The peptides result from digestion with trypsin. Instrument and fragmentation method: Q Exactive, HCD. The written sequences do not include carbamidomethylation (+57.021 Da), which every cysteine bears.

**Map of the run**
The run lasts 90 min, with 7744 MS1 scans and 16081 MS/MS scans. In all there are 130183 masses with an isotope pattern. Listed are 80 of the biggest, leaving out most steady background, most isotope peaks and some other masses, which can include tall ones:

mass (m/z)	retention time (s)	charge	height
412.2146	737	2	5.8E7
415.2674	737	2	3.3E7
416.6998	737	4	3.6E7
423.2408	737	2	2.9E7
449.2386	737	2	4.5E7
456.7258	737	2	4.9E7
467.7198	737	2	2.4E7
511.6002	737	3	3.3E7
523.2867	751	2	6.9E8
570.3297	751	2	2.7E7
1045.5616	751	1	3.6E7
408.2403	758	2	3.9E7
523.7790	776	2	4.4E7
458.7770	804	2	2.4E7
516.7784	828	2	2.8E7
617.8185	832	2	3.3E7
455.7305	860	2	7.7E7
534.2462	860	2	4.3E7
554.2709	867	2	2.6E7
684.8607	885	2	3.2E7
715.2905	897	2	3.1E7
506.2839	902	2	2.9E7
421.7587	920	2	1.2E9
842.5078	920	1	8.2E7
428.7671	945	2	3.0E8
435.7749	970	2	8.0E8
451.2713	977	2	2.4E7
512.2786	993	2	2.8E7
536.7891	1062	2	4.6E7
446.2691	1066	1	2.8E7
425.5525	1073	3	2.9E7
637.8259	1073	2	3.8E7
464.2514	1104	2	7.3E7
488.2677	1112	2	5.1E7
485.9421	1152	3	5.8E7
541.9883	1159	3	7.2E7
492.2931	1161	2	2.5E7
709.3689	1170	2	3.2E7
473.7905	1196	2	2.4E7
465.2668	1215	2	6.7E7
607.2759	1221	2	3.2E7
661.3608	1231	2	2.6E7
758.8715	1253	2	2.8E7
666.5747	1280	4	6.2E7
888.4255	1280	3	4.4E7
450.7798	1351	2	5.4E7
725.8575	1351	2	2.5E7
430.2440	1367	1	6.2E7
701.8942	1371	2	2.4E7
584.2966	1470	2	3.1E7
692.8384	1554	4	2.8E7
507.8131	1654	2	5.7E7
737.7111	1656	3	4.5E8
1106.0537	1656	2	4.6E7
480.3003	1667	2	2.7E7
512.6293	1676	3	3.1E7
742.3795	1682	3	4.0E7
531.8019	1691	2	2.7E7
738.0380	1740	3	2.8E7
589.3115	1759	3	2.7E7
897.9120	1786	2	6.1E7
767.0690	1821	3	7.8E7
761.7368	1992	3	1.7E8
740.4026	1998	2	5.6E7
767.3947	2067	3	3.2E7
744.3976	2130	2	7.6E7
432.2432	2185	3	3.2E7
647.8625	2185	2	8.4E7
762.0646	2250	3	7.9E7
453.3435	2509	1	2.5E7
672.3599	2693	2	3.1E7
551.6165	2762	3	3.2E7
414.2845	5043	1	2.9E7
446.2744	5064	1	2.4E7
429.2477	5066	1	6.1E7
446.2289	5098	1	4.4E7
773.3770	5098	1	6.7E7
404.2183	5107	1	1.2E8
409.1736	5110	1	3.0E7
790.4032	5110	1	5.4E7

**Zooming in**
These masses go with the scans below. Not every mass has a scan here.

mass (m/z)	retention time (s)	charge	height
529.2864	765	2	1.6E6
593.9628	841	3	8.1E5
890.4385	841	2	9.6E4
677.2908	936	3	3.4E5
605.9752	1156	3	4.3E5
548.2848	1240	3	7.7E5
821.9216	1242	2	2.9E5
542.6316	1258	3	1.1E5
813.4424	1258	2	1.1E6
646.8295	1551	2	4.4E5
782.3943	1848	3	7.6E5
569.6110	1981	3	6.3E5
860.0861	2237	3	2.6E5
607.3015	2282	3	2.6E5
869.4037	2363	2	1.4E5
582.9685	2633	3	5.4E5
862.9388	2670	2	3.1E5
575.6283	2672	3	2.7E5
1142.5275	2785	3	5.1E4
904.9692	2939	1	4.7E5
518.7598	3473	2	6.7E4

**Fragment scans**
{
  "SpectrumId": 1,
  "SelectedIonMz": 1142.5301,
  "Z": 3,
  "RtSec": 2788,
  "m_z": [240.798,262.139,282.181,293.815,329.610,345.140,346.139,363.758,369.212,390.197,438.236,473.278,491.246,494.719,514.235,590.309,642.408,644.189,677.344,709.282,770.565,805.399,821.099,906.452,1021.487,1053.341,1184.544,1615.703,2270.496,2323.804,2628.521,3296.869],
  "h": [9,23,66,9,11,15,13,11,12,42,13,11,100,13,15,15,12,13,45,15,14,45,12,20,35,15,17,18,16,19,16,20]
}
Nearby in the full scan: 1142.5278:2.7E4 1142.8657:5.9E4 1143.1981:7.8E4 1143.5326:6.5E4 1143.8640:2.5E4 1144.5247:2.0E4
Peak labels:
262.139,y2
390.197,y4
491.246,y5
590.309,y6
677.344,y7
805.399,y9
906.452,y10
1021.487,y11
1184.544,y12
1615.703,y17
709.282,b7
282.181,int. PIA
345.140,int. DTGA
369.212,int. PIAS
473.278,int. PLYV
Sequence: SFSGDNTPLYVVDGM(ox)PIASSADYDTGASVTGADK as its M+1 isotope
How sure: 90%
Also possible: none close

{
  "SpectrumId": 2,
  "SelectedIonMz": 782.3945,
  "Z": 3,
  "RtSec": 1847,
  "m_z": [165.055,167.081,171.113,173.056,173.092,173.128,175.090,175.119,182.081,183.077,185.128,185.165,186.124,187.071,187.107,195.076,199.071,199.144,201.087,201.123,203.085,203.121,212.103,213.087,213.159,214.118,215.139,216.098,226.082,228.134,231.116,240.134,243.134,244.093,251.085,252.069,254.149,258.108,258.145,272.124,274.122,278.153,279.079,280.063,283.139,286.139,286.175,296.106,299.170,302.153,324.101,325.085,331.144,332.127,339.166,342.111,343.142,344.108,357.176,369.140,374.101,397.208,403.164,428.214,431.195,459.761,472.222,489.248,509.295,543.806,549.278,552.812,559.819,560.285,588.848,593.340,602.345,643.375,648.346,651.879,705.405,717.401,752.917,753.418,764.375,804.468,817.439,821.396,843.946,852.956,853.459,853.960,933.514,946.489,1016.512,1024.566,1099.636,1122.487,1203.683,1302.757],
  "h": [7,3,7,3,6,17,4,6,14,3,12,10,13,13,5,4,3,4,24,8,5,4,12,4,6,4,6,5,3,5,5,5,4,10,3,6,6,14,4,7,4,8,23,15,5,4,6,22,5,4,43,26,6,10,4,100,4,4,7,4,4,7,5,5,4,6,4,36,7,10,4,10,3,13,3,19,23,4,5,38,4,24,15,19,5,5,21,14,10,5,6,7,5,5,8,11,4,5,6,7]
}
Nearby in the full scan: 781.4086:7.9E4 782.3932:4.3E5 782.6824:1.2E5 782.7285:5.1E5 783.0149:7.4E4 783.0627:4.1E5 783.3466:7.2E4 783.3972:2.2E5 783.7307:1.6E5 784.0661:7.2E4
Peak labels:
182.081,y1
342.111,y2
185.128,b2
705.405,b7
804.468,b8
459.761,b9 2+
509.295,b10 2+
552.812,b11 2+
1203.683,b12
602.345,b12 2+
1302.757,b13
651.879,b13 2+
717.401,b14 2+
752.917,b15 2+
817.439,b16 2+
852.956,b17 2+
324.101,y2-H2O
543.806,b11-H2O 2+
593.340,b12-H2O 2+
843.946,b17-H2O 2+
258.108,int. AEG
272.124,int. AEA
286.175,int. VSV
302.153,int. VMA
331.144,int. GIC
332.127,int. MAE
403.164,int. MAEA
431.195,int. VMAE
549.278,int. PTHVN
648.346,int. PTHVNV
753.418,b15 2+ M+1
853.459,b17 2+ M+1
853.960,b17 2+ M+2
Sequence: LAGKPTHVNVSVVMAEAEGICY
How sure: 99%
Also possible: none close

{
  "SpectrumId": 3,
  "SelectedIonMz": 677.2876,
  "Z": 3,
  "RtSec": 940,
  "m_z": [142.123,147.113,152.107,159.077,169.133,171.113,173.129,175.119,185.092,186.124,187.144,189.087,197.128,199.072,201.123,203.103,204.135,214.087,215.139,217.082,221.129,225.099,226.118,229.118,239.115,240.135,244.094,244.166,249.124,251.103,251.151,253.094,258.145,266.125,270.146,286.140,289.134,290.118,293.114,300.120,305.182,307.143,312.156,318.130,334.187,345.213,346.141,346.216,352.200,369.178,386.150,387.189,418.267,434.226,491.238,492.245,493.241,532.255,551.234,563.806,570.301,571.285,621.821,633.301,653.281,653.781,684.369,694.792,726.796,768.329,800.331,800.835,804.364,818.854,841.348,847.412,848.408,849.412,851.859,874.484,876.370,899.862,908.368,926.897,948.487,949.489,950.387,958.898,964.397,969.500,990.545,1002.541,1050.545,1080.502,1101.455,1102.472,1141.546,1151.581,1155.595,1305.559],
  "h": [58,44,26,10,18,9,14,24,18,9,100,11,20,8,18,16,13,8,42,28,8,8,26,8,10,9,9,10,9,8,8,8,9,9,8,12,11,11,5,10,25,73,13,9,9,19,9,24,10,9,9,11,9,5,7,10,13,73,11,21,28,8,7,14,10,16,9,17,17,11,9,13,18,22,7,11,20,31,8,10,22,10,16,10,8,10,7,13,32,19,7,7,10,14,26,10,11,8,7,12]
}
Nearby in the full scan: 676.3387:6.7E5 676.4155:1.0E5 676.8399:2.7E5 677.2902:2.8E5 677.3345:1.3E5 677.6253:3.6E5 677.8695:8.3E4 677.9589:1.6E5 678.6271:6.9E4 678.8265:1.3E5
Peak labels:
147.113,y1
307.143,y2
532.255,y4
633.301,y5
804.364,y7
964.397,y8
1101.455,y9
551.234,y9 2+
1305.559,y11
653.281,y11 2+
726.796,y12 2+
800.331,y13 2+
908.368,y15 2+
958.898,y16 2+
215.139,b2
289.134,y2-H2O
290.118,y2-NH3
694.792,y12-CH4SO 2+
768.329,y13-CH4SO 2+
876.370,y15-CH4SO 2+
899.862,y15-NH3 2+
926.897,y16-CH4SO 2+
950.387,y16-NH3 2+
197.128,b2-H2O
312.156,b3-H2O
187.144,a2
300.120,int. TDT-H2O
318.130,int. TDT
386.150,int. PQC
800.835,y13 2+ M+1
Sequence: LTDTFM(ox)GFHCGNTPQCK
How sure: 90%
Also possible: none close

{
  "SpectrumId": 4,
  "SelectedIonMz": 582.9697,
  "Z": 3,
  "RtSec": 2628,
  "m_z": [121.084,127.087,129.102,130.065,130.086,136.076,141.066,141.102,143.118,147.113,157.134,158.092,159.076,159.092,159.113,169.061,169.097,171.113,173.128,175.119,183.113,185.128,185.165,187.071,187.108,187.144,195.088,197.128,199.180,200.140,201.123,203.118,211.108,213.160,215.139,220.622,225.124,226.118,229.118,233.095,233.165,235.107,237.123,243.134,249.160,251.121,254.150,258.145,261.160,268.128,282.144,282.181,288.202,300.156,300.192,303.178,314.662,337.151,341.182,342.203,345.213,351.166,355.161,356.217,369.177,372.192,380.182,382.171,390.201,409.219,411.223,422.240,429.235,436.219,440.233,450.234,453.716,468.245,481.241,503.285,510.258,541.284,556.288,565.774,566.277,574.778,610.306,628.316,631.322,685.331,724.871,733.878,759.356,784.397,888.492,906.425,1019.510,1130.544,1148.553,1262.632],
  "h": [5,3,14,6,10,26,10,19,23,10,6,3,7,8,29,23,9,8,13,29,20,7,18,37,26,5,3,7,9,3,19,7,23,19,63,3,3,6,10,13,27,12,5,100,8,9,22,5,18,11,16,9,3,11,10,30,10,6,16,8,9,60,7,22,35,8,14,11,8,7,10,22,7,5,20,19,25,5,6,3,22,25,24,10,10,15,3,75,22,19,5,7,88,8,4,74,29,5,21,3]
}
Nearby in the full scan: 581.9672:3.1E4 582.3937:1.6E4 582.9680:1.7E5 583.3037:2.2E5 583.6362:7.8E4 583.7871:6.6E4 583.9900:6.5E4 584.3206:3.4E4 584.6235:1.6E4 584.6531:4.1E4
Peak labels:
175.119,y1
303.178,y3
440.233,y4
220.622,y4 2+
541.284,y5
628.316,y6
314.662,y6 2+
759.356,y7
380.182,y7 2+
906.425,y8
453.716,y8 2+
1019.510,y9
510.258,y9 2+
1148.553,y10
574.778,y10 2+
631.322,y11 2+
187.071,b2
300.156,b3
158.092,y1-NH3
610.306,y6-H2O
1130.544,y10-H2O
565.774,y10-H2O 2+
169.061,b2-H2O
282.144,b3-H2O
369.177,b4-H2O
468.245,b5-H2O
159.076,a2
258.145,int. GLS
282.181,int. LSV-H2O
300.192,int. LSV
342.203,int. VLE
356.217,int. LEL
372.192,int. ELF-H2O
390.201,int. ELF
429.235,int. SVLE
503.285,int. LELF
566.277,y10-H2O 2+ M+1
Sequence: EGLSVLELFMSTHGAR
How sure: 99%
Also possible: none close

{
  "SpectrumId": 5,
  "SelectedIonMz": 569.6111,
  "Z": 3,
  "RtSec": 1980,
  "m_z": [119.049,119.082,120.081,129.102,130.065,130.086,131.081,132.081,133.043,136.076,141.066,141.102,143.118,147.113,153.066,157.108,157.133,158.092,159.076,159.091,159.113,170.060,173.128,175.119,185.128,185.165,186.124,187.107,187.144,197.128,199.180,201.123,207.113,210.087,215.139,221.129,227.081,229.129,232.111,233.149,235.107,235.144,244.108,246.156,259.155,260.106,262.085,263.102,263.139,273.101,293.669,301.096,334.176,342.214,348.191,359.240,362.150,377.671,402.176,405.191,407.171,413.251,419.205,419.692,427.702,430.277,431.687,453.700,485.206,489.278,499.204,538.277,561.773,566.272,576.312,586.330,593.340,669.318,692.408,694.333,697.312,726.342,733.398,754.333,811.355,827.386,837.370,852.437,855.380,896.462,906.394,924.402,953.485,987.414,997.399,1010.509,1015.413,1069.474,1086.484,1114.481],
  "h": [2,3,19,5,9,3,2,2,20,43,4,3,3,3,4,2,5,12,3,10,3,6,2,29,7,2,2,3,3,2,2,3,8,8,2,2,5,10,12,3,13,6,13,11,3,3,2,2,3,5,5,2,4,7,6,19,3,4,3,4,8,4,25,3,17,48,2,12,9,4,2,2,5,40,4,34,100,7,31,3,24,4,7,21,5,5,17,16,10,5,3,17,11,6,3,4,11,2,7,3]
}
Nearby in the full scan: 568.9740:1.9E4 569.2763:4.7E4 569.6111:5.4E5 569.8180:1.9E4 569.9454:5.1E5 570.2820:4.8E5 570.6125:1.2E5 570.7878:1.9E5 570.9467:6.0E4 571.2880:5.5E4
Peak labels:
175.119,y1
246.156,y2
359.240,y3
430.277,y4
593.340,y5
692.408,y6
852.437,y7
953.485,y8
1010.509,y9
419.205,b3
566.272,b4
697.312,b5
754.333,b6
377.671,b6 2+
855.380,b7
1015.413,b8
1114.481,b9
157.108,y1-H2O
158.092,y1-NH3
229.129,y2-NH3
342.214,y3-NH3
413.251,y4-NH3
576.312,y5-NH3
402.176,b3-NH3
837.370,b7-H2O
997.399,b8-H2O
499.204,b8-H2O 2+
538.277,a4
669.318,a5
726.342,a6
827.386,a7
987.414,a8
1086.484,a9
131.081,int. GT-CO
141.066,int. GT-H2O
157.133,int. AL-CO
159.076,int. GT
185.128,int. AL
207.113,int. YA-CO
232.111,int. CV-CO
235.107,int. YA
235.144,int. VY-CO
260.106,int. CV
262.085,int. TC
263.102,int. FD
263.139,int. VY
334.176,int. VYA
348.191,int. YAL
120.081,imm. F
133.043,imm. C(cam)
136.076,imm. Y
Sequence: RFDFMGTCVYALAR
How sure: 99%
Also possible: none close

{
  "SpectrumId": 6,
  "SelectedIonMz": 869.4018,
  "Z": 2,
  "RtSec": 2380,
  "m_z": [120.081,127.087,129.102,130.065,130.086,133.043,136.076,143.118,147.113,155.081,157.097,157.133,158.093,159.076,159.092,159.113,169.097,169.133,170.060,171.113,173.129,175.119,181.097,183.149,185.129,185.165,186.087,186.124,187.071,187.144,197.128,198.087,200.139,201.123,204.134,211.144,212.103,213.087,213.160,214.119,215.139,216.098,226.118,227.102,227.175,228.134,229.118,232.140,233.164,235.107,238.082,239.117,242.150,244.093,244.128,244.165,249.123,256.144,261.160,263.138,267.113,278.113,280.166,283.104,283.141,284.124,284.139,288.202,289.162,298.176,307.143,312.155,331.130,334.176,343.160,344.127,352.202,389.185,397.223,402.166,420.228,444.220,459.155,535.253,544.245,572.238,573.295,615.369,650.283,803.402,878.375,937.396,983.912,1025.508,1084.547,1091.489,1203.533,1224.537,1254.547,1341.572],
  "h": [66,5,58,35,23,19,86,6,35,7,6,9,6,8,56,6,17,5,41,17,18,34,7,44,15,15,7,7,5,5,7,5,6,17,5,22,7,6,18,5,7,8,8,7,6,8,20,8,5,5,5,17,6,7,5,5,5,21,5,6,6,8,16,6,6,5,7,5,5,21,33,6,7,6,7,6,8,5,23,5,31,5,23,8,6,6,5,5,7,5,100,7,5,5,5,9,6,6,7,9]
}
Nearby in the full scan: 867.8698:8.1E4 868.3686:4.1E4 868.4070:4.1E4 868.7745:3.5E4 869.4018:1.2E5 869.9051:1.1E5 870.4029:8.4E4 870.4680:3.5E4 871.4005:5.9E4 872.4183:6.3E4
Peak labels:
147.113,y1
307.143,y2
420.228,y3
535.253,y4
650.283,y5
878.375,y7
1091.489,y9
1254.547,y10
1341.572,y11
284.139,b2
397.223,b3
129.102,y1-H2O
130.086,y1-NH3
256.144,a2
280.166,int. PLS-H2O
298.176,int. PLS
344.127,int. PMD
459.155,int. PMDD
572.238,int. PMDDL
133.043,imm. C(cam)
136.076,imm. Y
159.092,imm. W
Sequence: WPLSYNVPMDDLCK
How sure: 99%
Also possible: none close

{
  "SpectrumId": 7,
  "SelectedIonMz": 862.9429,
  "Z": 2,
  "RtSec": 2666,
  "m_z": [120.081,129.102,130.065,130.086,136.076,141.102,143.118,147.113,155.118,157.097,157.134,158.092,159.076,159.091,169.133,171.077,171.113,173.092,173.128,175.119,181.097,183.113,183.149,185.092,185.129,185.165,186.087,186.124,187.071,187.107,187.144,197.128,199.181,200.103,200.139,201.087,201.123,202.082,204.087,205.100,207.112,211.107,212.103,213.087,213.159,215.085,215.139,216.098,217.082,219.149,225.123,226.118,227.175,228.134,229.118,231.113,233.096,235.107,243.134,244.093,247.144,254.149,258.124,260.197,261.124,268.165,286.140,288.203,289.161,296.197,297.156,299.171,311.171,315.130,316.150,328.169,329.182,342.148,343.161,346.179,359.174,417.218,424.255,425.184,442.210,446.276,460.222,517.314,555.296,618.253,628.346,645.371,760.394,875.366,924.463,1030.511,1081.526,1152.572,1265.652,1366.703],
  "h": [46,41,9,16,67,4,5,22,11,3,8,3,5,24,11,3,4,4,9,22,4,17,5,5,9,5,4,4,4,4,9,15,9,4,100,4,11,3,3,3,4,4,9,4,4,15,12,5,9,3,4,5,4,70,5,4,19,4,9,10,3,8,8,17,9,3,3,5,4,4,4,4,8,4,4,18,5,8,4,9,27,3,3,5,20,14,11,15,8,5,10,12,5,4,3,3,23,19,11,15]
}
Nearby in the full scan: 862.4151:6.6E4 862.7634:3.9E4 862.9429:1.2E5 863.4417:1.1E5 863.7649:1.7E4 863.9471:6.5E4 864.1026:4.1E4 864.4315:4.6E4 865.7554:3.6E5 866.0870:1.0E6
Peak labels:
147.113,y1
260.197,y2
446.276,y3
517.314,y4
645.371,y5
760.394,y6
1081.526,y9
1152.572,y10
1265.652,y11
1366.703,y12
228.134,b2
359.174,b3
460.222,b4
129.102,y1-H2O
130.086,y1-NH3
628.346,y5-NH3
211.107,b2-NH3
342.148,b3-NH3
442.210,b4-H2O
555.296,b5-H2O
200.139,a2
157.134,int. LA-CO
159.076,int. GT
185.129,int. LA
187.144,int. TL-CO
197.128,int. TL-H2O
200.103,int. QA
205.100,int. MT-CO
215.085,int. MT-H2O
215.139,int. TL
216.098,int. DQ-CO
233.096,int. MT
244.093,int. DQ
258.124,int. AW
315.130,int. DQA
328.169,int. LMT-H2O
346.179,int. LMT
417.218,int. MTLA
136.076,imm. Y
159.091,imm. W
Sequence: NLMTLAGTYDQAWLK
How sure: 99%
Also possible: none close

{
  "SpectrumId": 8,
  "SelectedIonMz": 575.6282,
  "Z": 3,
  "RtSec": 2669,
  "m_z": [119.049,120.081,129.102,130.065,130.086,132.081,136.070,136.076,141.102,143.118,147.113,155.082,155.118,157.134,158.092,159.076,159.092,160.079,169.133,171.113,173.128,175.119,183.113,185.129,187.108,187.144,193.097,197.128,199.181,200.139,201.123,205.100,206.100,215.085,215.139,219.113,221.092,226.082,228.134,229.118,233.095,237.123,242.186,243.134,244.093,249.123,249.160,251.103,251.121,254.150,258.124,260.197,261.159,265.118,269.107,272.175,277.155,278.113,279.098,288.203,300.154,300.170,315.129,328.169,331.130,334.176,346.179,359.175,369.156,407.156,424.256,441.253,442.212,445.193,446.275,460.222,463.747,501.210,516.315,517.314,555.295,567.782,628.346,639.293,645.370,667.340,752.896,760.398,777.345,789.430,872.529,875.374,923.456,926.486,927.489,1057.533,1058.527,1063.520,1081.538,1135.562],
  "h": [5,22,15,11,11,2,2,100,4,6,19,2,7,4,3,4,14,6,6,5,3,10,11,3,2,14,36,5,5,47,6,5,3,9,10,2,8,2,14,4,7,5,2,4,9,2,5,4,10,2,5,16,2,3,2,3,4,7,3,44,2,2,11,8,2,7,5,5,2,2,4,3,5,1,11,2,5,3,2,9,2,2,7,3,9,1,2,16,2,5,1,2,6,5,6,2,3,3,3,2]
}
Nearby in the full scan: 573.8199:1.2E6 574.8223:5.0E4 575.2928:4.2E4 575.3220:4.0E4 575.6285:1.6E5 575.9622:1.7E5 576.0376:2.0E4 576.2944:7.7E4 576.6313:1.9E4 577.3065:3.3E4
The same neutral mass as scan 7, in a different charge state and at about the same time. Recurring here: that scan's b4, y1, y2, y3, y4, y5, y6 and y9.
Peak labels:
147.113,y1
260.197,y2
446.275,y3
517.314,y4
645.370,y5
760.398,y6
923.456,y7
1081.538,y9
228.134,b2
359.175,b3
460.222,b4
129.102,y1-H2O
130.086,y1-NH3
242.186,y2-H2O
628.346,y5-NH3
1063.520,y9-H2O
567.782,y10-H2O 2+
442.212,b4-H2O
555.295,b5-H2O
200.139,a2
157.134,int. LA-CO
159.076,int. GT
185.129,int. LA
187.144,int. TL-CO
197.128,int. TL-H2O
205.100,int. MT-CO
215.085,int. MT-H2O
215.139,int. TL
233.095,int. MT
237.123,int. TY-CO
244.093,int. DQ
251.103,int. YD-CO
258.124,int. AW
265.118,int. TY
272.175,int. WL-CO
279.098,int. YD
300.170,int. WL
315.129,int. DQA
328.169,int. LMT-H2O
346.179,int. LMT
407.156,int. YDQ
501.210,int. DQAW
136.076,imm. Y
159.092,imm. W
Sequence: NLMTLAGTYDQAWLK
How sure: 99%
Also possible: none close

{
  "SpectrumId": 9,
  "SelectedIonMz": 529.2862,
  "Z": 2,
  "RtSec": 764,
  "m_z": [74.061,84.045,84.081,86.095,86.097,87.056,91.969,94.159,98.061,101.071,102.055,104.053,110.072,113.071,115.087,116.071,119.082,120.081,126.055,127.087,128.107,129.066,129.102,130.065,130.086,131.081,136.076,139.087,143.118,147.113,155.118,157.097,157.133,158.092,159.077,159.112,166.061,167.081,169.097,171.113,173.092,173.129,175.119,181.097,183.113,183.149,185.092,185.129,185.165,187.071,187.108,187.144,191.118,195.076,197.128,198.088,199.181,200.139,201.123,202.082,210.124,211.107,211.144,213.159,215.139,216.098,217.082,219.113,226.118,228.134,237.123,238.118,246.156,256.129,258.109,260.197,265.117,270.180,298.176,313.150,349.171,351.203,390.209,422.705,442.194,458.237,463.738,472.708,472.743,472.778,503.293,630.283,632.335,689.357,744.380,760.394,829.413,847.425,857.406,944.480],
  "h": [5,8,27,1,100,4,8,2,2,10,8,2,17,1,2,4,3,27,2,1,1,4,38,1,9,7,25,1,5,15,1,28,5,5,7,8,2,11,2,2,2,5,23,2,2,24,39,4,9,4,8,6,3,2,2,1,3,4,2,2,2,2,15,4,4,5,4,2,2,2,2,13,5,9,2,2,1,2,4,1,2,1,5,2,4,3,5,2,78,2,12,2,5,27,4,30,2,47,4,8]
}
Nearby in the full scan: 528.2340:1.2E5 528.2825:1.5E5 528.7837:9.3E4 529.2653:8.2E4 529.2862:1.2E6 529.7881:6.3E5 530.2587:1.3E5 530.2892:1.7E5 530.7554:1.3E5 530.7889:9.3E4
Peak labels:
175.119,y1
390.209,y3
503.293,y4
632.335,y5
689.357,y6
760.394,y7
847.425,y8
944.480,y9
472.743,y9 2+
211.144,b2
298.176,b3
158.092,y1-NH3
829.413,y8-H2O
463.738,y9-H2O 2+
351.203,b4-H2O
183.149,a2
270.180,a3
101.071,int. AG-CO
129.066,int. AG
131.081,int. SA-CO
157.097,int. PS-CO
159.077,int. SA
167.081,int. PS-H2O
185.092,int. PS
187.071,int. GE
198.088,int. NT-H2O
200.139,int. IN-CO
216.098,int. NT
228.134,int. IN
238.118,int. PSA-H2O
256.129,int. PSA
258.109,int. AGE
313.150,int. PSAG
442.194,int. PSAGE
74.061,imm. T
84.045,imm. E-H2O
86.097,imm. L/I
87.056,imm. N
102.055,imm. E
Sequence: IPSAGEINTR
How sure: 99%
Also possible: none close

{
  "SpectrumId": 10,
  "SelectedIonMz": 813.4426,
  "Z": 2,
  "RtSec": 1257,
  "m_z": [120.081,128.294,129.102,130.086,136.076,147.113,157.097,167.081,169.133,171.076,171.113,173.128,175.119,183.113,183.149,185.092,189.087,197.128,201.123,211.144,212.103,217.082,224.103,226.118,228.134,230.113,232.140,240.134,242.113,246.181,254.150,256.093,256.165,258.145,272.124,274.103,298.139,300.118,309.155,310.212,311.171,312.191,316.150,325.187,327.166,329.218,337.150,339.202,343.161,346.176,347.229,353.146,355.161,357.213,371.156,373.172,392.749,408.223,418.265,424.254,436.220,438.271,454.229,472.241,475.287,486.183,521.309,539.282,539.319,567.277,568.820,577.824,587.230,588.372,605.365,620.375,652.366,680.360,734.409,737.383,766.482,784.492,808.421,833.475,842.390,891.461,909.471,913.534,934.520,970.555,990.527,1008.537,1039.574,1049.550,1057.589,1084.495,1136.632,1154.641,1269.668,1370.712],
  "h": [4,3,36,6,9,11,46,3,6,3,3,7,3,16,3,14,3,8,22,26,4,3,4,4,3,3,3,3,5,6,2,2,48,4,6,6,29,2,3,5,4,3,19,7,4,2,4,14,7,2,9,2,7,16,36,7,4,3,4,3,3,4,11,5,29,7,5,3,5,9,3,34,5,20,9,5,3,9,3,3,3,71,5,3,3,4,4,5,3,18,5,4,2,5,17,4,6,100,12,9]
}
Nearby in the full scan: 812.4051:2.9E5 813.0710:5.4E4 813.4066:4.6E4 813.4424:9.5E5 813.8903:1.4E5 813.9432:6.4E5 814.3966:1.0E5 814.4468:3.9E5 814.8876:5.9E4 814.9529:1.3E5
Peak labels:
147.113,y1
246.181,y2
347.229,y3
418.265,y4
475.287,y5
588.372,y6
784.492,y8
392.749,y8 2+
913.534,y9
970.555,y10
1057.589,y11
1154.641,y12
577.824,y12 2+
1269.668,y13
1370.712,y14
157.097,b2
256.165,b3
357.213,b4
472.241,b5
842.390,b9
130.086,y1-NH3
329.218,y3-H2O
766.482,y8-H2O
1039.574,y11-H2O
1136.632,y12-H2O
568.820,y12-H2O 2+
339.202,b4-H2O
454.229,b5-H2O
129.102,a2
167.081,int. PS-H2O
169.133,int. PV-CO
171.113,int. IG
173.128,int. VT-CO
183.113,int. VT-H2O
185.092,int. PS
189.087,int. TD-CO
197.128,int. PV
201.123,int. VT
212.103,int. GAT-H2O
217.082,int. TD
224.103,int. PSG-H2O
230.113,int. GAT
242.113,int. PSG
256.093,int. SGE-H2O
274.103,int. SGE
298.139,int. VTD-H2O
300.118,int. DPS
310.212,int. PVI
316.150,int. VTD
371.156,int. PSGE
438.271,int. PVIGA
539.319,int. PVIGAT
567.277,int. PSGEPV
Sequence: GVVTDPSGEPVIGATVK
How sure: 99%
Also possible: none close

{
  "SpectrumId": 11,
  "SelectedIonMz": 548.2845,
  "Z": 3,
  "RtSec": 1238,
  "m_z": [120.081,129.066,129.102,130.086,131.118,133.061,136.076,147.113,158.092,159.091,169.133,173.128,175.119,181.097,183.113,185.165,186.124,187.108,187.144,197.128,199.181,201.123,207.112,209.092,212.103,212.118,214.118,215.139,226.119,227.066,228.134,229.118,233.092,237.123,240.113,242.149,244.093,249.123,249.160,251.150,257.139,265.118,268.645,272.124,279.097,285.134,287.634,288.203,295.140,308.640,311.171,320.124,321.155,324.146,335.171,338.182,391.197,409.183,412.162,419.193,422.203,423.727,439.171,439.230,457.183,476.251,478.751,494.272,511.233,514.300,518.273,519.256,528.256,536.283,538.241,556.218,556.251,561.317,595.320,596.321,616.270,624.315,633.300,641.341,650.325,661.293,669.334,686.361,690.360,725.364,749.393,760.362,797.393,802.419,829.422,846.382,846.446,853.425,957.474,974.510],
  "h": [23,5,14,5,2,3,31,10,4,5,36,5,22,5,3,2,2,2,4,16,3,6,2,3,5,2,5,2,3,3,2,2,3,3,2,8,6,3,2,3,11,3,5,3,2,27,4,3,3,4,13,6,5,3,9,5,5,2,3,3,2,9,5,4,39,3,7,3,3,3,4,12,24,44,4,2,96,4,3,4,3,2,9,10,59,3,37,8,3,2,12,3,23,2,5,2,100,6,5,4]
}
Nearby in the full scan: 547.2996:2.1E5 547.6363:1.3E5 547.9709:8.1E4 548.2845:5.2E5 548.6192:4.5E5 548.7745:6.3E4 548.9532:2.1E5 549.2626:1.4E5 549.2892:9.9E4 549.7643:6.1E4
Peak labels:
175.119,y1
338.182,y2
439.230,y3
536.283,y4
268.645,y4 2+
650.325,y5
749.393,y6
846.446,y7
423.727,y7 2+
974.510,y8
285.134,b2
457.183,b4
556.251,b5
669.334,b6
335.171,b6 2+
797.393,b7
158.092,y1-NH3
321.155,y2-NH3
422.203,y3-NH3
518.273,y4-H2O
519.256,y4-NH3
633.300,y5-NH3
829.422,y7-NH3
957.474,y8-NH3
478.751,y8-H2O 2+
324.146,b3-H2O
439.171,b4-H2O
538.241,b5-H2O
257.139,a2
528.256,a5
641.341,a6
169.133,int. PV-CO
186.124,int. VN-CO
197.128,int. PV
212.103,int. NP
214.118,int. VN
226.119,int. QP
237.123,int. TY-CO
242.149,int. LQ
265.118,int. TY
272.124,int. GDV
311.171,int. PVN
320.124,int. FGD
419.193,int. FGDV
120.081,imm. F
136.076,imm. Y
Sequence: HFGDVLQPVNPTYR
How sure: 99%
Also possible: none close

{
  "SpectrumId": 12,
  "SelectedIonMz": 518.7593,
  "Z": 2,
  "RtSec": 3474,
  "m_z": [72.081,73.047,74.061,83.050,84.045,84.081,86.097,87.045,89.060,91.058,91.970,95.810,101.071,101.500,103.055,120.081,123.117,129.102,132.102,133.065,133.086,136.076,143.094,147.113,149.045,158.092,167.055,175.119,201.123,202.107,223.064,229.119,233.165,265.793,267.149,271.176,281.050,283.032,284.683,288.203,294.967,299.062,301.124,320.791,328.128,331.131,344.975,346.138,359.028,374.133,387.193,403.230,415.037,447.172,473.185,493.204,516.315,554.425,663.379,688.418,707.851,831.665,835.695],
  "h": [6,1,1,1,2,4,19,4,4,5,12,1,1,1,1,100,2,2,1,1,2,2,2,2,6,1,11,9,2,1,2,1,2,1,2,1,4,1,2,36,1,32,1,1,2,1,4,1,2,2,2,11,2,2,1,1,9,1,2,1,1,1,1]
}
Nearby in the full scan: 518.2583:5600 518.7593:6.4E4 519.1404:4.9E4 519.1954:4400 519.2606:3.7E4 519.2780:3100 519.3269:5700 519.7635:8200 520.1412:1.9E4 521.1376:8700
Peak labels:
175.119,y1
288.203,y2
403.230,y3
516.315,y4
663.379,y5
374.133,b3
158.092,y1-NH3
271.176,y2-NH3
84.045,a1
346.138,a3
201.123,int. ID-CO
229.119,int. ID
86.097,imm. L/I
101.071,imm. Q
120.081,imm. F
Sequence: (pyro)-QDFFIDLR
How sure: 98%
Also possible: none close

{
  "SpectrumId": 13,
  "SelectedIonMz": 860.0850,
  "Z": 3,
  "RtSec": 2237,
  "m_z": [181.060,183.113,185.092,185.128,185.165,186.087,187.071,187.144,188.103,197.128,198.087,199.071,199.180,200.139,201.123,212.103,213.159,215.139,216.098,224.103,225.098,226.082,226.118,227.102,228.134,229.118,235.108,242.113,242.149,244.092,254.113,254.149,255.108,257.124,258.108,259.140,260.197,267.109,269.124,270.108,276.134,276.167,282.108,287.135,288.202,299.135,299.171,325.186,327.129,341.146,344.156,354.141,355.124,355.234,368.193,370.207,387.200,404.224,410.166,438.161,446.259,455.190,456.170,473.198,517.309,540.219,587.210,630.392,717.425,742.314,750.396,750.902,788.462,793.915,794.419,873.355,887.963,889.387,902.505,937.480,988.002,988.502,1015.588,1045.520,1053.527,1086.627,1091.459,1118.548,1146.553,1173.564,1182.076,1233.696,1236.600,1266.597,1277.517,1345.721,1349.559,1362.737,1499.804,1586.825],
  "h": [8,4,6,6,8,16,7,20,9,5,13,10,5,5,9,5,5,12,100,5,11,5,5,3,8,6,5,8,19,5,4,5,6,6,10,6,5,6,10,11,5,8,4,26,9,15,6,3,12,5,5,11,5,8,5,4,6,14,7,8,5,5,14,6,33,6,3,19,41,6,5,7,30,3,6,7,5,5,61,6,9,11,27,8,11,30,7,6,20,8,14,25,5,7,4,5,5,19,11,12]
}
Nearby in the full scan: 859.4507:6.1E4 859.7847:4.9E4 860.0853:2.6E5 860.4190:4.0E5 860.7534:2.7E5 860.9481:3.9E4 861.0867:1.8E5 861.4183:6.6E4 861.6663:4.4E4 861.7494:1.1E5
Peak labels:
276.167,y2
404.224,y3
517.309,y4
630.392,y5
717.425,y6
788.462,y7
902.505,y8
1015.588,y9
1086.627,y10
1233.696,y11
1362.737,y12
1499.804,y13
750.396,y13 2+
1586.825,y14
793.915,y14 2+
937.480,y16 2+
988.002,y17 2+
1053.527,y18 2+
1146.553,y20 2+
1182.076,y21 2+
216.098,b2
287.135,b3
344.156,b4
473.198,b5
387.200,y3-NH3
1345.721,y12-NH3
1173.564,y21-NH3 2+
198.087,b2-H2O
199.071,b2-NH3
269.124,b3-H2O
270.108,b3-NH3
327.129,b4-NH3
455.190,b5-H2O
456.170,b5-NH3
587.210,b6-NH3
188.103,a2
259.140,a3
183.113,int. SI-H2O
185.128,int. AI
186.087,int. NA
187.071,int. GE
200.139,int. IN-CO
201.123,int. SI
225.098,int. SH
228.134,int. IN
242.149,int. IQ
258.108,int. AGE
267.109,int. HE
299.171,int. AIN
354.141,int. SHE
355.234,int. IIQ
370.207,int. AINA
540.219,int. WSHE
750.902,y13 2+ M+1
988.502,y17 2+ M+1
Sequence: TNAGEMTTWSHEFAINASIIQTR
How sure: 99%
Also possible: none close

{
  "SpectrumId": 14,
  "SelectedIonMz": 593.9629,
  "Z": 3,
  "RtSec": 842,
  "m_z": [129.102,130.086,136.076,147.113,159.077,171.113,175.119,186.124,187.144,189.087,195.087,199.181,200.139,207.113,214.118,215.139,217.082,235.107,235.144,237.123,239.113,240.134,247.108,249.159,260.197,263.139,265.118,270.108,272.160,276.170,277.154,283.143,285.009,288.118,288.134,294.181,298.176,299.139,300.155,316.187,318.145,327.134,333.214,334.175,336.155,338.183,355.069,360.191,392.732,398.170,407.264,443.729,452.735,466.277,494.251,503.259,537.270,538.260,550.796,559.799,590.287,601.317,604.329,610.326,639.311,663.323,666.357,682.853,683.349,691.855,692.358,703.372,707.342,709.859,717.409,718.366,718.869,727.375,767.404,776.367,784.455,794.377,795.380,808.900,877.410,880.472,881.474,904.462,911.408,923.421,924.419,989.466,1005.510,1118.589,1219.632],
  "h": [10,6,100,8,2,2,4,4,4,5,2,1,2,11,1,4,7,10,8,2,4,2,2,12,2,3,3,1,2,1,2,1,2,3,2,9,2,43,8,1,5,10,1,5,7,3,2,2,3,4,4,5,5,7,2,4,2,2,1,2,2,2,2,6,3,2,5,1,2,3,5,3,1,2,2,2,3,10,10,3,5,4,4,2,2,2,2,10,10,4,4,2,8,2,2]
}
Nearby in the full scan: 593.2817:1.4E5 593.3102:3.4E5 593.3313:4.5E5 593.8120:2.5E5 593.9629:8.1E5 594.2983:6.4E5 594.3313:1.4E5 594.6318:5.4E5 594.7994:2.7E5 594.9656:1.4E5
Peak labels:
147.113,y1
466.277,y3
666.357,y5
767.404,y6
904.462,y7
452.735,y7 2+
1005.510,y8
503.259,y8 2+
1118.589,y9
559.799,y9 2+
1219.632,y10
610.326,y10 2+
691.855,y11 2+
727.375,y12 2+
808.900,y13 2+
327.134,b2
398.170,b3
129.102,y1-H2O
130.086,y1-NH3
443.729,y7-H2O 2+
494.251,y8-H2O 2+
550.796,y9-H2O 2+
601.317,y10-H2O 2+
682.853,y11-H2O 2+
683.349,y11-NH3 2+
718.366,y12-H2O 2+
299.139,a2
187.144,int. TL-CO
207.113,int. YA-CO
215.139,int. TL
235.107,int. YA
237.123,int. YT-CO
239.113,int. TH
247.108,int. YT-H2O
265.118,int. YT
298.176,int. TLT-H2O
316.187,int. TLT
318.145,int. AYT-H2O
336.155,int. AYT
136.076,imm. Y
692.358,y11 2+ M+1
718.869,y12-H2O 2+ M+1
Sequence: YYAYTLTHTAEYRK
How sure: 99%
Also possible: none close

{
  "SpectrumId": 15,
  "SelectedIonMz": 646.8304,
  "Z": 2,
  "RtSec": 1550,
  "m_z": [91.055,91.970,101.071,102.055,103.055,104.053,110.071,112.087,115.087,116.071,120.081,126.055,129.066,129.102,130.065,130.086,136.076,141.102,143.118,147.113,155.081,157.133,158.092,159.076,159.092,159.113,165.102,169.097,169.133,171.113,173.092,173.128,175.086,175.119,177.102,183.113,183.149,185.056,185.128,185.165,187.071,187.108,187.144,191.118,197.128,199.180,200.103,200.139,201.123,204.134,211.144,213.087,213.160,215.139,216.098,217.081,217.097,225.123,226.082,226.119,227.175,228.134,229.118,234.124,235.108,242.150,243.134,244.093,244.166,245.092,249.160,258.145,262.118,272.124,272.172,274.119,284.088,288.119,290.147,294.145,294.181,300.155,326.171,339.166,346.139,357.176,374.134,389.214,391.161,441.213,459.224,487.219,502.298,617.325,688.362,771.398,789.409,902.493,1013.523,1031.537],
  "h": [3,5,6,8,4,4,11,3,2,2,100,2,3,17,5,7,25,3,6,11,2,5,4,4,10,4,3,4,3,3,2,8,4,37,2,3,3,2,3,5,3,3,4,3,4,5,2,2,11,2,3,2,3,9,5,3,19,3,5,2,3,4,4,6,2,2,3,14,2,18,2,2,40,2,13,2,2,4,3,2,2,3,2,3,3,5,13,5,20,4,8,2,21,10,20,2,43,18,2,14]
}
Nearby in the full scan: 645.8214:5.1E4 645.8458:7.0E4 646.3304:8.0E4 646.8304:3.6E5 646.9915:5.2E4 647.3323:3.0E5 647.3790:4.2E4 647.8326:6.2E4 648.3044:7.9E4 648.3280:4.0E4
Peak labels:
175.119,y1
290.147,y2
389.214,y3
502.298,y4
617.325,y5
688.362,y6
789.409,y7
902.493,y8
1031.537,y9
262.118,b2
391.161,b3
158.092,y1-NH3
771.398,y7-H2O
1013.523,y9-H2O
245.092,b2-NH3
374.134,b3-NH3
487.219,b4-NH3
234.124,a2
155.081,int. TA-H2O
159.076,int. AD-CO
173.092,int. TA
185.165,int. LV-CO
187.071,int. AD
187.144,int. LT-CO
197.128,int. LT-H2O
201.123,int. DL-CO
213.160,int. LV
215.139,int. LT
216.098,int. NE-CO
225.123,int. EL-H2O
226.082,int. NE-H2O
229.118,int. DL
243.134,int. EL
244.093,int. NE
288.119,int. TAD
300.155,int. ADL
339.166,int. NEL-H2O
357.176,int. NEL
102.055,imm. E
112.087,imm. R-NH3
120.081,imm. F
Sequence: FNELTADLVDR
How sure: 99%
Also possible: none close

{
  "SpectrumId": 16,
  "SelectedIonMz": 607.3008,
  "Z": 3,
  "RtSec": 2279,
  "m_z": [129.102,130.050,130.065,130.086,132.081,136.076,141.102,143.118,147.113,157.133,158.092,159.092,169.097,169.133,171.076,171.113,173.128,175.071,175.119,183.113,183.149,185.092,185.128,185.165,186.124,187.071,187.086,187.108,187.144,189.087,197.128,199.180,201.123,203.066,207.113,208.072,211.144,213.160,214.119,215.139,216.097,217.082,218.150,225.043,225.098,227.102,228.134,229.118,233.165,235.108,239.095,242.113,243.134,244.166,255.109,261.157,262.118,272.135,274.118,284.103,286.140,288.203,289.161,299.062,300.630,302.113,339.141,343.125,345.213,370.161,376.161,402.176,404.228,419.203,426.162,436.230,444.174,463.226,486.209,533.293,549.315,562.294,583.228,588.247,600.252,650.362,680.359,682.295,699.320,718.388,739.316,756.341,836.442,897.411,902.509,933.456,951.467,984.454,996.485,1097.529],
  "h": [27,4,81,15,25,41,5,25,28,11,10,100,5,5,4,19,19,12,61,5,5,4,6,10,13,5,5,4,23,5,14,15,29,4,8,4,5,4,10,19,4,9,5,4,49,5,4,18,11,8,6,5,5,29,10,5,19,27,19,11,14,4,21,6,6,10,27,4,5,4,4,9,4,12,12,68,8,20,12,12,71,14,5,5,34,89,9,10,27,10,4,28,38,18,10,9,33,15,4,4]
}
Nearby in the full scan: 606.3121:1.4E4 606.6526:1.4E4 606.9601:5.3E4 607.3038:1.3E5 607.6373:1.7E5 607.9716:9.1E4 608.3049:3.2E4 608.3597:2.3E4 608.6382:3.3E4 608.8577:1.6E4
Peak labels:
175.119,y1
289.161,y2
436.230,y3
549.315,y4
650.362,y5
836.442,y6
951.467,y7
225.098,b2
339.141,b3
486.209,b4
600.252,b5
300.630,b5 2+
699.320,b6
756.341,b7
984.454,b9
158.092,y1-NH3
272.135,y2-NH3
419.203,y3-NH3
933.456,y7-H2O
583.228,b5-NH3
682.295,b6-NH3
739.316,b7-NH3
370.161,b7-NH3 2+
143.118,int. GL-CO
171.113,int. GL
186.124,int. NV-CO
187.144,int. TL-CO
197.128,int. TL-H2O
201.123,int. LD-CO
214.119,int. NV
215.139,int. TL
229.118,int. LD
233.165,int. LF-CO
261.157,int. LF
262.118,int. NF
274.118,int. DW-CO
286.140,int. GLD
302.113,int. DW
376.161,int. NFN
159.092,imm. W
Sequence: SHNFNVGLDWTLFNR
How sure: 99%
Also possible: none close

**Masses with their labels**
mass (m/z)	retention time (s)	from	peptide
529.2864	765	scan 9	IPSAGEINTR
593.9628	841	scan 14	YYAYTLTHTAEYRK
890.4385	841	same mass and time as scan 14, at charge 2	YYAYTLTHTAEYRK
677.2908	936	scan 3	LTDTFM(ox)GFHCGNTPQCK
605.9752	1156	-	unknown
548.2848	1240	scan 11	HFGDVLQPVNPTYR
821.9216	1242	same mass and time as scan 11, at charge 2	HFGDVLQPVNPTYR
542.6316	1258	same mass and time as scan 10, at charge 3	GVVTDPSGEPVIGATVK
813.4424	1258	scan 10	GVVTDPSGEPVIGATVK
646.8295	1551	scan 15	FNELTADLVDR
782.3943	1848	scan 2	LAGKPTHVNVSVVMAEAEGICY
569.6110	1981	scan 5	RFDFMGTCVYALAR
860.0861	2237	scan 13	TNAGEMTTWSHEFAINASIIQTR
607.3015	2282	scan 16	SHNFNVGLDWTLFNR
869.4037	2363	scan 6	WPLSYNVPMDDLCK
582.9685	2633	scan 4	EGLSVLELFMSTHGAR
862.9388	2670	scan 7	NLMTLAGTYDQAWLK
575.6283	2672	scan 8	NLMTLAGTYDQAWLK
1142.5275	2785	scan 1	SFSGDNTPLYVVDGM(ox)PIASSADYDTGASVTGADK as its M+1 isotope
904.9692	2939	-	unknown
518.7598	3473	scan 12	(pyro)-QDFFIDLR